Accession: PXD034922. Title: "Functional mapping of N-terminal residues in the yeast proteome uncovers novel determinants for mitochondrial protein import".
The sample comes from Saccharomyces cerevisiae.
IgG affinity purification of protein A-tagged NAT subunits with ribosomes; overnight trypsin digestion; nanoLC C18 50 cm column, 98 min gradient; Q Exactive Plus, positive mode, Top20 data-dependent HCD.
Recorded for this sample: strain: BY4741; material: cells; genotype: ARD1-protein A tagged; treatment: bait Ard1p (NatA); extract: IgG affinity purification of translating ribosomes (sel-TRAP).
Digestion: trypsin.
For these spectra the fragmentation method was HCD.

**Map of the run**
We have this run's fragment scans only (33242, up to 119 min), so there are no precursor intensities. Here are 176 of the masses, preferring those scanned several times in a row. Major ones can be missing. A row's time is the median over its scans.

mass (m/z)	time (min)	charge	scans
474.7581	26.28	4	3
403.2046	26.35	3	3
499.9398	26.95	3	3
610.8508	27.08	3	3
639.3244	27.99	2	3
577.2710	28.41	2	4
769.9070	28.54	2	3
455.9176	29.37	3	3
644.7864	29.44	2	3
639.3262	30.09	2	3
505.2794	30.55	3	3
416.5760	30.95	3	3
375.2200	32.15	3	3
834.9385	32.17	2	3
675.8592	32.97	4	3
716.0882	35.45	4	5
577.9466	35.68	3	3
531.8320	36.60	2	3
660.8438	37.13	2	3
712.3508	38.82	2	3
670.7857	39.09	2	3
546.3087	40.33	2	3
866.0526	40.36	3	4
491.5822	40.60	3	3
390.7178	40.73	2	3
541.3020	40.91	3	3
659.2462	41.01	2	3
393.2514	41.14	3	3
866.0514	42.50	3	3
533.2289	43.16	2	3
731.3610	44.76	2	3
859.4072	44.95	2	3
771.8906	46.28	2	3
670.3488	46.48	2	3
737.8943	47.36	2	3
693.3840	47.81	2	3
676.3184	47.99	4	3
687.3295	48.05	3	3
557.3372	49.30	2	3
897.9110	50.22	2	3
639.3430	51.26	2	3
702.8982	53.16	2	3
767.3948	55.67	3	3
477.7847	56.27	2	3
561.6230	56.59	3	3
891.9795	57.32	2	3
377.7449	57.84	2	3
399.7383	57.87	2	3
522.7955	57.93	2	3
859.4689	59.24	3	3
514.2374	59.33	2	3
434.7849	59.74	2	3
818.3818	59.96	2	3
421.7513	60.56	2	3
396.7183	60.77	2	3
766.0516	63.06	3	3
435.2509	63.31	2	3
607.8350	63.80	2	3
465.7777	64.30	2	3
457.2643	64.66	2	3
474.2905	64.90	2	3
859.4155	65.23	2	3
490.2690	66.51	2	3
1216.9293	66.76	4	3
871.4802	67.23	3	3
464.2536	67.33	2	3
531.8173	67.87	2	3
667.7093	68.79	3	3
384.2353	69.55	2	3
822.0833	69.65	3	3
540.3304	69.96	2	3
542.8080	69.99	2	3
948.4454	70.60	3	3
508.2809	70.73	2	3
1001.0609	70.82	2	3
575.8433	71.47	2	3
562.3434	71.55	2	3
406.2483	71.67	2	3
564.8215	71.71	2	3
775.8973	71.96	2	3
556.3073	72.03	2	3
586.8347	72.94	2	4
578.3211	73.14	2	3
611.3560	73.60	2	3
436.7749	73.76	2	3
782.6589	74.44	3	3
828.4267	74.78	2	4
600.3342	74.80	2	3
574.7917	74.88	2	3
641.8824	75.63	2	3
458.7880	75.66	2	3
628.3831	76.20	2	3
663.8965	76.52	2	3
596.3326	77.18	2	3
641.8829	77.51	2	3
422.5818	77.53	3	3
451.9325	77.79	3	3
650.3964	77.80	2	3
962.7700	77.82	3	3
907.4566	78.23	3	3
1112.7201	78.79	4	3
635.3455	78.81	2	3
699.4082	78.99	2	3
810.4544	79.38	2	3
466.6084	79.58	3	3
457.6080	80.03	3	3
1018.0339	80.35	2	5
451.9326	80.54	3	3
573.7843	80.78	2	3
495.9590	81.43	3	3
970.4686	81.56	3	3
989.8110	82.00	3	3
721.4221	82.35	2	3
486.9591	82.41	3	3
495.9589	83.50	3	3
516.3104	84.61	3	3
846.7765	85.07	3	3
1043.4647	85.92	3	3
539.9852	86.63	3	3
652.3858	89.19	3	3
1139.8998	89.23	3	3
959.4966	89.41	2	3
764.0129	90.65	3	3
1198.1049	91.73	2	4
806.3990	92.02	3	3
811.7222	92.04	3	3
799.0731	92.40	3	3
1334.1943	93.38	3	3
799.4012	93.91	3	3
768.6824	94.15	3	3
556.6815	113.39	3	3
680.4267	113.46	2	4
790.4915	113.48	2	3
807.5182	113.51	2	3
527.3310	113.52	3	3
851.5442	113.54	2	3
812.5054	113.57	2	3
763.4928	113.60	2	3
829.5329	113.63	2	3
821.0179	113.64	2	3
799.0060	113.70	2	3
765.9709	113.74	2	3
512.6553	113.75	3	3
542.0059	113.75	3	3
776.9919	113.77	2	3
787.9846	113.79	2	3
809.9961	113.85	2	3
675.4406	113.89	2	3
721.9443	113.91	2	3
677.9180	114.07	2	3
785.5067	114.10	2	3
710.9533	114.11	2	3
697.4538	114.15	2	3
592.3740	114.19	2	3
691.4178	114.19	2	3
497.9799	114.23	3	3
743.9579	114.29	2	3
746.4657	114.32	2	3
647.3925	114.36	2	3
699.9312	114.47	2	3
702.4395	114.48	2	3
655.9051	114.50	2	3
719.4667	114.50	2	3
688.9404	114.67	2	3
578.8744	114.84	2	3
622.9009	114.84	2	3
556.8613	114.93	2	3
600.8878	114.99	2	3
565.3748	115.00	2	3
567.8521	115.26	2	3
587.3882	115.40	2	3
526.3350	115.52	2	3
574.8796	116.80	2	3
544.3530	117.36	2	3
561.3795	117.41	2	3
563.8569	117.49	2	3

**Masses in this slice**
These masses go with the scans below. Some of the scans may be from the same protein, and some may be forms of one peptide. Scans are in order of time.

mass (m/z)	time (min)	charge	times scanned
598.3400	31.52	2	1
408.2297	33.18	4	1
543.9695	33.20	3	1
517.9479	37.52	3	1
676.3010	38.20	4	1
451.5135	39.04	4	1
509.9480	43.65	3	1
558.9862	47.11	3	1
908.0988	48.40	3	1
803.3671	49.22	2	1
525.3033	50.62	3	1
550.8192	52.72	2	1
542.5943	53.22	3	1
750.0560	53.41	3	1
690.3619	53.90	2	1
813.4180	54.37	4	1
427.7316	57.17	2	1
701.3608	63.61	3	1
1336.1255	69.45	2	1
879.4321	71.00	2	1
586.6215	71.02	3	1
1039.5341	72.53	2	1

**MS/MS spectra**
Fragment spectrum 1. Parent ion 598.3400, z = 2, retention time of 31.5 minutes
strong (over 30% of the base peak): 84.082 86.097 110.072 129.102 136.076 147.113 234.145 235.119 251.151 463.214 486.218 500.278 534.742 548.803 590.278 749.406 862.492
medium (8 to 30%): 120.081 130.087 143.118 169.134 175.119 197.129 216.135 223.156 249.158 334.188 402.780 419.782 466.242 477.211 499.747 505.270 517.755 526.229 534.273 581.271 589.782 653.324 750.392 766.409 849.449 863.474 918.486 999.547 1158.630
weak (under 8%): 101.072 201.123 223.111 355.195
Best match: VPHLSSDLLSK
How sure: secure
Other possibilities: nothing close
Marked peaks: 500.278 -> y9^2+, 110.072 -> H immonium, 548.803 -> y10^2+, 86.097 -> L/I immonium, 862.492 -> y8, 235.119 -> PH internal, 129.102 -> y1-H2O, 234.145 -> y2, 84.082 -> K-NH3 immonium, 749.406 -> y7, 147.113 -> y1, 251.151 -> HL internal, 999.547 -> y9, 334.188 -> b3, 169.134 -> a2, 223.156 -> HL-CO internal, 197.129 -> b2, 849.449 -> b8, 130.087 -> y1-NH3, 216.135 -> y2-H2O, 201.123 -> LS internal

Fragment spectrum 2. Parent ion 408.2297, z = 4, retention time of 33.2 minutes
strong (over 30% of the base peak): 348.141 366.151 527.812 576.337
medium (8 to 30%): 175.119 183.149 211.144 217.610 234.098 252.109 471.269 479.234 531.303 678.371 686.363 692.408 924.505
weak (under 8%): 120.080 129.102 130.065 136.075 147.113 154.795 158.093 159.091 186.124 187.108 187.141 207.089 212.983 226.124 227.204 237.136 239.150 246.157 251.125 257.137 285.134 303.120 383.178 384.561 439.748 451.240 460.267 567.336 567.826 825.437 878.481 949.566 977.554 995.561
Best match: HNNIPIVRPEWVR
How sure: secure
Other possibilities: nothing close
Marked peaks: 576.337 -> y9^2+, 348.141 -> b3-H2O, 366.151 -> b3, 527.812 -> y8^2+, 175.119 -> y1, 471.269 -> y7^2+, 252.109 -> b2, 183.149 -> IP-CO internal, 686.363 -> y5, 479.234 -> b4, 211.144 -> IP internal, 234.098 -> b2-H2O, 924.505 -> y7-NH3, 692.408 -> PIVRPE internal, 460.267 -> y3, 158.093 -> y1-NH3, 567.826 -> y9-NH3^2+, 451.240 -> a4, 384.561 -> y9^3+, 825.437 -> y6-NH3, 567.336 -> y9-H2O^2+, 159.091 -> W immonium

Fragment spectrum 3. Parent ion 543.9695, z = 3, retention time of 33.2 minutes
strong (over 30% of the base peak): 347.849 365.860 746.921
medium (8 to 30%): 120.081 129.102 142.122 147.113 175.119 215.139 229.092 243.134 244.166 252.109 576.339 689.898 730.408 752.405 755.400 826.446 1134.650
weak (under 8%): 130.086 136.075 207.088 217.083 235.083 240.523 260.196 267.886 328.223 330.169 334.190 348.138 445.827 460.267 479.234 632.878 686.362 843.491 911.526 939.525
Same neutral mass as scan 2, in a different charge state and at about the same time. Recurring here: scan 2's b2, b4, y1, y3, y5 and y9^2+.
Best match: HNNIPIVRPEWVR
How sure: secure
Other possibilities: nothing close
Marked peaks: 746.921 -> y12^2+, 689.898 -> y11^2+, 175.119 -> y1, 576.339 -> y9^2+, 252.109 -> b2, 1134.650 -> y9-NH3, 479.234 -> b4, 686.362 -> y5, 235.083 -> b2-NH3, 460.267 -> y3, 632.878 -> y10^2+, 348.138 -> b3-H2O

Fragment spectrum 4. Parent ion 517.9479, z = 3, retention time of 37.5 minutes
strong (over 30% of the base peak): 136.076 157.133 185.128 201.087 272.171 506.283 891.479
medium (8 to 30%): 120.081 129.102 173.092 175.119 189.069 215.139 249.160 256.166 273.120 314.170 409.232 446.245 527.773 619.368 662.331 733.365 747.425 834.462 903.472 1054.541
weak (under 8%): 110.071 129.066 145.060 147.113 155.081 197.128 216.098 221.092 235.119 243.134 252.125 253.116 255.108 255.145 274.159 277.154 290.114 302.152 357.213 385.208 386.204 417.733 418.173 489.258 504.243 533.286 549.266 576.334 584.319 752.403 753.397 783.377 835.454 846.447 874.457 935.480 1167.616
Best match: ALAELYGSQLPHPR
How sure: secure
Other possibilities: nothing close
Marked peaks: 506.283 -> y4, 157.133 -> a2, 185.128 -> b2, 891.479 -> y8, 201.087 -> AE internal, 136.076 -> Y immonium, 272.171 -> y2, 1054.541 -> y9, 314.170 -> LAE internal, 619.368 -> y5, 249.160 -> LY-CO internal, 173.092 -> AE-CO internal, 175.119 -> y1, 256.166 -> b3, 834.462 -> y7, 747.425 -> y6, 215.139 -> EL-CO internal, 527.773 -> y9^2+, 446.245 -> y8^2+, 409.232 -> y3, 273.120 -> GSQ internal, 385.208 -> b4, 110.071 -> H immonium, 216.098 -> SQ internal, 221.092 -> YG internal, 584.319 -> y10^2+, 243.134 -> EL internal, 1167.616 -> y10, 235.119 -> PH internal, 489.258 -> y4-NH3, 255.108 -> GSQ-H2O internal, 255.145 -> y2-NH3, 277.154 -> LY internal, 386.204 -> GSQL internal, 874.457 -> y8-NH3, 357.213 -> a4, 417.733 -> y7^2+, 145.060 -> GS internal

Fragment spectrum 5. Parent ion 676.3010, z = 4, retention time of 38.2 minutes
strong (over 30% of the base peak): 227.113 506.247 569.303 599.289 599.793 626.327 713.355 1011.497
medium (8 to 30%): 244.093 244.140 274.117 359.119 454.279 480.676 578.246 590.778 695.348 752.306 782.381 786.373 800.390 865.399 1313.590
Best match: SRPLDGSSTDNEMDWPQEHEMIK
How sure: probable
Other possibilities: nothing close
Marked peaks: 1011.497 -> y8, 506.247 -> y8^2+, 626.327 -> b6, 569.303 -> b5, 227.113 -> b2-NH3, 713.355 -> b7, 599.793 -> y9^2+ 13C, 599.289 -> y9^2+, 244.140 -> b2, 782.381 -> b8-H2O, 695.348 -> b7-H2O, 752.306 -> PQEHEM internal, 590.778 -> y9-NH3^2+, 800.390 -> b8, 454.279 -> b4, 786.373 -> y6, 244.093 -> NE internal, 359.119 -> DNE internal

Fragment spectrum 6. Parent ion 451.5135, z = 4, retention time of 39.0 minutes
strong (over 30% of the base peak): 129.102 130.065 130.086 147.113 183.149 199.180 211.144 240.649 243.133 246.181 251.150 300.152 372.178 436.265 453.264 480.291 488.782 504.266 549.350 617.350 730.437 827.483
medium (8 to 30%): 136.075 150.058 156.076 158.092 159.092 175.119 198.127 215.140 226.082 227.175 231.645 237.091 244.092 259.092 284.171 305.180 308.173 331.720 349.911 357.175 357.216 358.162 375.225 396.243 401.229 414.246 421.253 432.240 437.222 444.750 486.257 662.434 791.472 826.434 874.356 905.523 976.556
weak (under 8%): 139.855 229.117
Best match: KGHLIIENAPLIEEVK
How sure: secure
Other possibilities: nothing close
Marked peaks: 453.264 -> b8^2+, 617.350 -> y5, 246.181 -> y2, 504.266 -> y4, 129.102 -> y1-H2O, 147.113 -> y1, 243.133 -> IE internal, 372.178 -> IEE internal, 488.782 -> b9^2+, 183.149 -> PL-CO internal, 730.437 -> y6, 211.144 -> PL internal, 549.350 -> b5, 130.086 -> y1-NH3, 199.180 -> LI-CO internal, 827.483 -> y7, 436.265 -> b4, 251.150 -> HL internal, 396.243 -> b7^2+, 905.523 -> b8, 414.246 -> y7^2+, 227.175 -> LI internal, 662.434 -> b6, 375.225 -> y3, 357.175 -> IEN internal, 976.556 -> b9, 357.216 -> y3-H2O, 215.140 -> IE-CO internal, 486.257 -> y4-H2O, 444.750 -> b8-NH3^2+, 791.472 -> b7, 308.173 -> GHL internal, 259.092 -> EE internal, 244.092 -> EN internal, 226.082 -> EN-H2O internal, 358.162 -> EEV internal, 421.253 -> GHLI internal, 331.720 -> b6^2+, 229.117 -> EV internal

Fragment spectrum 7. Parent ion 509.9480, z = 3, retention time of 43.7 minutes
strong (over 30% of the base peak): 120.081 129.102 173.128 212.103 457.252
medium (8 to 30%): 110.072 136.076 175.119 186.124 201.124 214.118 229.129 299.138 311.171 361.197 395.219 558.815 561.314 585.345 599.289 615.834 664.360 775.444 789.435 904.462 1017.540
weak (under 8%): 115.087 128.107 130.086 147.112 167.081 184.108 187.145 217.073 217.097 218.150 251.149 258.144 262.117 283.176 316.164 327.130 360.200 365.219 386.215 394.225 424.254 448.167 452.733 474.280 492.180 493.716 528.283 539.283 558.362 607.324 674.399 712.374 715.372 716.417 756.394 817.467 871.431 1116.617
Best match: SIPNVLDGFKPGQR
How sure: secure
Other possibilities: nothing close
Marked peaks: 173.128 -> a2, 457.252 -> y4, 120.081 -> F immonium, 212.103 -> PN internal, 311.171 -> PNV internal, 789.435 -> y7, 904.462 -> y8, 1017.540 -> y9, 664.360 -> y12^2+, 175.119 -> y1, 201.124 -> b2, 615.834 -> y11^2+, 186.124 -> NV-CO internal, 558.815 -> y10^2+, 229.129 -> y4^2+, 585.345 -> y5, 395.219 -> y7^2+, 214.118 -> NV internal, 452.733 -> y8^2+, 184.108 -> PN-CO internal, 539.283 -> PNVLD internal, 424.254 -> IPNV internal, 1116.617 -> y10, 360.200 -> y3, 607.324 -> y11-NH3^2+, 283.176 -> KPG internal

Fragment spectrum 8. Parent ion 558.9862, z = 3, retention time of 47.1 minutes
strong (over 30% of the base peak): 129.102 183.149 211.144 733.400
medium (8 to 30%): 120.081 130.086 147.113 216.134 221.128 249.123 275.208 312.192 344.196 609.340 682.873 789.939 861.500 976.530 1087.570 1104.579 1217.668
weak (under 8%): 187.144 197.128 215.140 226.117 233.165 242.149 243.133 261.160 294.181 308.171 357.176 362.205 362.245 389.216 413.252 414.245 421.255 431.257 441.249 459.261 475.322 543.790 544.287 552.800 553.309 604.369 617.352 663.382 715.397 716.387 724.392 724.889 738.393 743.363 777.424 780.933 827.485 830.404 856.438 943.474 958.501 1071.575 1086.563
Compared with scan 6, the neutral mass is about 128.09 Da lighter. Recurring here: scan 6's y1, y5, y7 and y7^2+. Moved by the same mass, divided by the ion's charge: that scan's b4 to 308.171 (b3 here), b5 to 421.255 (b4 here), b7 to 663.382 (b6 here), b8 to 777.424 (b7 here), b8^2+ to 389.216 (b7^2+ here).
Best match: GHLIIENAPLIEEVK
How sure: probable
Other possibilities: nothing close
Marked peaks: 129.102 -> y1-H2O, 147.113 -> y1, 130.086 -> y1-NH3, 441.249 -> y8-NH3^2+, 553.309 -> prec-NH3^3+, 827.485 -> y7, 308.171 -> b3, 663.382 -> b6, 617.352 -> y5, 421.255 -> b4, 777.424 -> b7, 414.245 -> y7^2+, 389.216 -> b7^2+

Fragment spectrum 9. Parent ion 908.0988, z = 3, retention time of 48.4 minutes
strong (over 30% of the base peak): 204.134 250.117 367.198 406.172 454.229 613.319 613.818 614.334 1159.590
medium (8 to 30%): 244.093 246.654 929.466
Best match: NYQLSSSAQNEIQNQSFNTISYGK isolated at M+1
How sure: uncertain
Other possibilities: nothing close
Marked peaks: 454.229 -> y4, 406.172 -> b3, 250.117 -> a2, 367.198 -> y3, 204.134 -> y2, 929.466 -> y8, 244.093 -> NE internal

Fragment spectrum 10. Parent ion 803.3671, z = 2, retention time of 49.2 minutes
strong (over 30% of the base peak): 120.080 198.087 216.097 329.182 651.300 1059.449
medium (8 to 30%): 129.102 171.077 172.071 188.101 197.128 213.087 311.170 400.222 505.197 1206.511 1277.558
Best match: NTIAFYNMPDYEK
How sure: probable
Other possibilities: nothing close
Marked peaks: 651.300 -> y5, 216.097 -> b2, 1059.449 -> y8, 198.087 -> b2-H2O, 329.182 -> b3, 120.080 -> F immonium, 1277.558 -> y10, 1206.511 -> y9, 311.170 -> b3-H2O, 129.102 -> y1-H2O, 400.222 -> b4, 505.197 -> PDYE internal, 188.101 -> a2, 213.087 -> PD internal

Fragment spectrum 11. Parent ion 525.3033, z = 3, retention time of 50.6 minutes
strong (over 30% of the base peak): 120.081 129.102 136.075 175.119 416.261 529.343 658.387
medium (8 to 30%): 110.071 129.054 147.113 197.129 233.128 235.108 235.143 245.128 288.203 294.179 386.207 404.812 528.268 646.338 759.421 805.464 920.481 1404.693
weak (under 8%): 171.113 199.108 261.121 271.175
Best match: IKPTLTDFEIQLR
How sure: secure
Other possibilities: nothing close
Marked peaks: 120.081 -> F immonium, 529.343 -> y4, 416.261 -> y3, 175.119 -> y1, 658.387 -> y5, 528.268 -> PTLTD internal, 288.203 -> y2, 920.481 -> y7, 199.108 -> PT internal, 171.113 -> PT-CO internal, 271.175 -> y2-NH3

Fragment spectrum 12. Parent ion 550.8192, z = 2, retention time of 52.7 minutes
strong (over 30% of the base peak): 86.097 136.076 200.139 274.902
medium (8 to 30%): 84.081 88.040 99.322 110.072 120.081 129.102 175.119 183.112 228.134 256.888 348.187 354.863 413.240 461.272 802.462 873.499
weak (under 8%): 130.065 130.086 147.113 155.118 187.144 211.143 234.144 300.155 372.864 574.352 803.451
Best match: NLADLIINSK
How sure: secure
Other possibilities: nothing close
Marked peaks: 86.097 -> L/I immonium, 200.139 -> a2, 873.499 -> y8, 84.081 -> K-NH3 immonium, 228.134 -> b2, 461.272 -> y4, 129.102 -> y1-H2O, 348.187 -> y3, 802.462 -> y7, 413.240 -> LADL internal, 88.040 -> D immonium, 147.113 -> y1, 300.155 -> LAD internal, 130.086 -> y1-NH3, 574.352 -> y5, 234.144 -> y2

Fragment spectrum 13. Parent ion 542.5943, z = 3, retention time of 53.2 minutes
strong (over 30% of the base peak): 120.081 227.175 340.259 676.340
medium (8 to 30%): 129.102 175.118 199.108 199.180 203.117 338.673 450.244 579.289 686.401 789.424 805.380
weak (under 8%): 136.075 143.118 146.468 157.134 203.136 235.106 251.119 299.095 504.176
Best match: FDGSDNSILPEGAFR isolated at M+1
How sure: probable
Other possibilities: nothing close
Marked peaks: 676.340 -> y6, 227.175 -> IL internal, 120.081 -> F immonium, 450.244 -> y4, 338.673 -> y6^2+, 175.118 -> y1, 579.289 -> y5, 199.180 -> IL-CO internal, 789.424 -> y7, 235.106 -> a2, 504.176 -> b5-H2O

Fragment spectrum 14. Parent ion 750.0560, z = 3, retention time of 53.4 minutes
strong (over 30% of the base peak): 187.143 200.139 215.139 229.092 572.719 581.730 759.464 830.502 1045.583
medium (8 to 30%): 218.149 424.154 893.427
Best match: NNETNVAGSTTISQADLSLLAK isolated at M+1
How sure: uncertain
Other possibilities: nothing close
Marked peaks: 830.502 -> y8, 1045.583 -> y10, 200.139 -> y2-H2O, 759.464 -> y7, 229.092 -> b2, 218.149 -> y2

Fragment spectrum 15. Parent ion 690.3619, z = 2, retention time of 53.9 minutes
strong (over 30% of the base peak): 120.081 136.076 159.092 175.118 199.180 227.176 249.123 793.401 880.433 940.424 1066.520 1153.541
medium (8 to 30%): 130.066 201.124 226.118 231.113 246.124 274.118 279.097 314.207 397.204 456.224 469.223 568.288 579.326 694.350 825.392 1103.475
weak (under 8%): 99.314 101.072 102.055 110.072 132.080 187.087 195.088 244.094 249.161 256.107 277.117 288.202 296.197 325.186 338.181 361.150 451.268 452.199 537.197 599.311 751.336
Best match: LLSWSPQVMYR
How sure: secure
Other possibilities: nothing close
Marked peaks: 793.401 -> y6, 199.180 -> a2, 136.076 -> Y immonium, 1153.541 -> y9, 880.433 -> y7, 227.176 -> b2, 175.118 -> y1, 159.092 -> W immonium, 1066.520 -> y8, 246.124 -> SW-CO internal, 274.118 -> SW internal, 397.204 -> y6^2+, 456.224 -> PQVM internal, 314.207 -> b3, 201.124 -> LS internal, 469.223 -> y3, 568.288 -> y4, 226.118 -> PQ internal, 296.197 -> b3-H2O, 338.181 -> y2, 325.186 -> PQV internal, 256.107 -> SW-H2O internal, 101.072 -> Q immonium, 361.150 -> SWS internal, 452.199 -> y3-NH3

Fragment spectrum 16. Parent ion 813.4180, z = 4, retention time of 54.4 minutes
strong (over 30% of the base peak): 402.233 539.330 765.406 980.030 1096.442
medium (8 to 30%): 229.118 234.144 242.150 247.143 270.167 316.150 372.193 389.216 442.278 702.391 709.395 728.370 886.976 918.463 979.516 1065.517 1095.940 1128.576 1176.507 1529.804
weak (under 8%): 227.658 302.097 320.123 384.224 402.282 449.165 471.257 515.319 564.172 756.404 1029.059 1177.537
Best match: QLFVEEFGDEVSVEIPIKEHTDGHIPASK
How sure: probable
Other possibilities: nothing close
Marked peaks: 402.233 -> y4, 765.406 -> y14^2+, 247.143 -> FV internal, 979.516 -> y18^2+, 242.150 -> b2, 229.118 -> VE internal, 1529.804 -> y14, 372.193 -> b3-NH3, 316.150 -> EVS internal, 709.395 -> y7, 234.144 -> y2, 389.216 -> b3, 1176.507 -> b10-H2O, 1029.059 -> y19^2+, 320.123 -> FGD internal, 302.097 -> GDE internal, 756.404 -> y14-H2O^2+, 449.165 -> EFGD internal, 471.257 -> b4-NH3, 384.224 -> y4-H2O, 515.319 -> y5

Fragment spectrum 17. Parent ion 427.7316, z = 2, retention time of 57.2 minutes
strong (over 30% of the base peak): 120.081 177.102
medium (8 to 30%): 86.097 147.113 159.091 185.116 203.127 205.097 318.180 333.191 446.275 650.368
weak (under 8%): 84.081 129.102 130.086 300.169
Best match: GFGFLWK
How sure: secure
Other possibilities: nothing close
Marked peaks: 177.102 -> a2, 120.081 -> F immonium, 333.191 -> y2, 205.097 -> b2, 159.091 -> W immonium, 147.113 -> y1, 650.368 -> y5, 86.097 -> L/I immonium, 318.180 -> GFL internal, 446.275 -> y3, 129.102 -> y1-H2O, 84.081 -> K-NH3 immonium, 130.086 -> y1-NH3, 300.169 -> LW internal

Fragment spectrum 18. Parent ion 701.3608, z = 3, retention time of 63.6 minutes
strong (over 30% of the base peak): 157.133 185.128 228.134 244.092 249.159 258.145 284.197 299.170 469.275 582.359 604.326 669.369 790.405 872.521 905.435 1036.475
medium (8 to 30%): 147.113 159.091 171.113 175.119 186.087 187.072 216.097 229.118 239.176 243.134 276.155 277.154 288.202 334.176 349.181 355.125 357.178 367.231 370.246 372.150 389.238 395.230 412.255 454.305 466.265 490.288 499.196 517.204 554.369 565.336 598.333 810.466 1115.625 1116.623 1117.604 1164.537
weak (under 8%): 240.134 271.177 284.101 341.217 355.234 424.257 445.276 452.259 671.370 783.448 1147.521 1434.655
Best match: LAVQGLIDQQMDWNTIEK
How sure: secure
Other possibilities: nothing close
Marked peaks: 905.435 -> y7, 185.128 -> b2, 1036.475 -> y8, 582.359 -> b6, 790.405 -> y6, 244.092 -> DQ internal, 604.326 -> y5, 284.197 -> b3, 299.170 -> AVQ internal, 228.134 -> VQ internal, 258.145 -> y2-H2O, 469.275 -> b5, 157.133 -> a2, 159.091 -> W immonium, 276.155 -> y2, 229.118 -> ID internal, 395.230 -> b4-NH3, 412.255 -> b4, 147.113 -> y1, 186.087 -> QG internal, 490.288 -> y4, 357.178 -> IDQ internal, 1164.537 -> y9, 216.097 -> NT internal, 372.150 -> DQQ internal, 389.238 -> y3, 171.113 -> AV internal, 243.134 -> IE internal, 810.466 -> b8, 554.369 -> a6, 517.204 -> DWNT internal, 565.336 -> b6-NH3, 1147.521 -> y9-NH3

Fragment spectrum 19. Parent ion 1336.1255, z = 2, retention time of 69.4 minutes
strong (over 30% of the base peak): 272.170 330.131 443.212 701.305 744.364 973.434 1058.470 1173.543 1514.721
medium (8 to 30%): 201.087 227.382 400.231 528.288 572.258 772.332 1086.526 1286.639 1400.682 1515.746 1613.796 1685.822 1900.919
Best match: [Acetyl]-SAEIEEATNAVNNLSINDSEQQPR
How sure: secure
Other possibilities: nothing close
Marked peaks: 272.170 -> y2, 1173.543 -> y10, 330.131 -> b3, 973.434 -> y8, 1514.721 -> y13, 443.212 -> b4, 1058.470 -> b10, 744.364 -> y6, 701.305 -> b6, 572.258 -> b5, 1613.796 -> y14, 400.231 -> y3, 1400.682 -> y12, 1286.639 -> y11, 772.332 -> b7, 201.087 -> b2, 1086.526 -> y9, 528.288 -> y4

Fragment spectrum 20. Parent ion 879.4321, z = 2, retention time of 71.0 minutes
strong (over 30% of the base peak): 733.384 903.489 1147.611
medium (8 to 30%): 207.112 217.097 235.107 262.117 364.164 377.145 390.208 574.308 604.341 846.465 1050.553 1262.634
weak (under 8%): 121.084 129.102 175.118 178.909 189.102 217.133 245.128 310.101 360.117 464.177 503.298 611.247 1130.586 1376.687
Best match: FSFNDPFGLETISQR
How sure: secure
Other possibilities: nothing close
Marked peaks: 1147.611 -> y10, 903.489 -> y8, 733.384 -> y6, 604.341 -> y5, 1262.634 -> y11, 1050.553 -> y9, 235.107 -> b2, 377.145 -> FND internal, 390.208 -> y3, 207.112 -> a2, 574.308 -> y10^2+, 364.164 -> b3-H2O, 846.465 -> y7, 217.097 -> b2-H2O, 262.117 -> FN internal, 217.133 -> PF-CO internal, 1376.687 -> y12, 464.177 -> SFND internal, 611.247 -> b5, 175.118 -> y1, 503.298 -> y4, 1130.586 -> y10-NH3, 245.128 -> PF internal

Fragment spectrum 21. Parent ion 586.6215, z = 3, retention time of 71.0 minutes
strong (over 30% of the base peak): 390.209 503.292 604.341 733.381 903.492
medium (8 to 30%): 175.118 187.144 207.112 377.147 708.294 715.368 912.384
The same neutral mass as scan 20, at another charge and at about the same time. The peaks in common include scan 20's y1, y3, y4, y5, y6 and y8.
Best match: FSFNDPFGLETISQR
How sure: secure
Other possibilities: nothing close
Marked peaks: 604.341 -> y5, 390.209 -> y3, 733.381 -> y6, 903.492 -> y8, 503.292 -> y4, 175.118 -> y1, 912.384 -> b8, 708.294 -> b6, 715.368 -> y6-H2O, 377.147 -> FND internal, 207.112 -> a2

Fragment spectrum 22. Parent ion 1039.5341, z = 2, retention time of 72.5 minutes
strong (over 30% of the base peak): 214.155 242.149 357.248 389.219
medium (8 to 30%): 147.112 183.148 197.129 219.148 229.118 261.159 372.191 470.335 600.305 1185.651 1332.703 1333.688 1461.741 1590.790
Best match: QLFVEEFGDEVSVEIPIK
How sure: secure
Other possibilities: nothing close
Marked peaks: 357.248 -> y3, 389.219 -> b3, 214.155 -> a2, 242.149 -> b2, 372.191 -> b3-NH3, 1332.703 -> y12, 1185.651 -> y11, 470.335 -> y4, 229.118 -> VE internal, 1590.790 -> y14, 1461.741 -> y13, 147.112 -> y1, 261.159 -> LF internal, 600.305 -> b5-NH3

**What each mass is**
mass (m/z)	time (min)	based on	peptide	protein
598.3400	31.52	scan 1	VPHLSSDLLSK	RQC2
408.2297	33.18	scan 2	HNNIPIVRPEWVR	CHS5
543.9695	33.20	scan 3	HNNIPIVRPEWVR	CHS5
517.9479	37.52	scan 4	ALAELYGSQLPHPR	WHI4
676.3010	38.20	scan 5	SRPLDGSSTDNEMDWPQEHEMIK	RQC2
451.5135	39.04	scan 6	KGHLIIENAPLIEEVK	RQC2
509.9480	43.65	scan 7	SIPNVLDGFKPGQR	TOP2
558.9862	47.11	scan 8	GHLIIENAPLIEEVK	RQC2
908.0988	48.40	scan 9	NYQLSSSAQNEIQNQSFNTISYGK isolated at M+1 (uncertain)	WHI4, if the peptide is right
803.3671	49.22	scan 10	NTIAFYNMPDYEK	TOP2
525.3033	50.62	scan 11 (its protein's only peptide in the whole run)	IKPTLTDFEIQLR	BUD31 (rests on one peptide)
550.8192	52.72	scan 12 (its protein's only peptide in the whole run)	NLADLIINSK	YTA6 (rests on one peptide)
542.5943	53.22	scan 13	FDGSDNSILPEGAFR isolated at M+1	RQC2
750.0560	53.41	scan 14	NNETNVAGSTTISQADLSLLAK isolated at M+1 (uncertain)	WHI4, if the peptide is right
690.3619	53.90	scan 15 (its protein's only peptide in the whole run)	LLSWSPQVMYR	YGR026W (rests on one peptide)
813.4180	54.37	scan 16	QLFVEEFGDEVSVEIPIKEHTDGHIPASK	SBP1
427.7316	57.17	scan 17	GFGFLWK	RQC2
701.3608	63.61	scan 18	LAVQGLIDQQMDWNTIEK	RQC2
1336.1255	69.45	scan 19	[Acetyl]-SAEIEEATNAVNNLSINDSEQQPR	SBP1
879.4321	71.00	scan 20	FSFNDPFGLETISQR	WHI4
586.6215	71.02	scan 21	FSFNDPFGLETISQR	WHI4
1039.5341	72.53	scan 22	QLFVEEFGDEVSVEIPIK	SBP1

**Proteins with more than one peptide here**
- Scans 1, 5, 6, 8, 13, 17 and 18: 7 peptides of Ribosome quality control complex subunit 2 (RQC2, Q12532). These scans cover residues 228-238, 388-421, 668-682, 700-706 and 976-998 of its 1038 residues.
- Scans 4, 20 and 21: 2 peptides of Protein WHI4 (WHI4, Q07655). These scans cover residues 257-271 and 596-609 of its 649 residues. Scans 9 and 14 may belong here too.
- Scans 7 and 10: 2 peptides of DNA topoisomerase 2 (TOP2, P06786). These scans cover residues 574-586 and 691-704 of its 1428 residues.
- Scans 16, 19 and 22: 3 peptides of Single-stranded nucleic acid-binding protein (SBP1, P10080). These scans cover residues 2-25 and 55-83 of its 294 residues.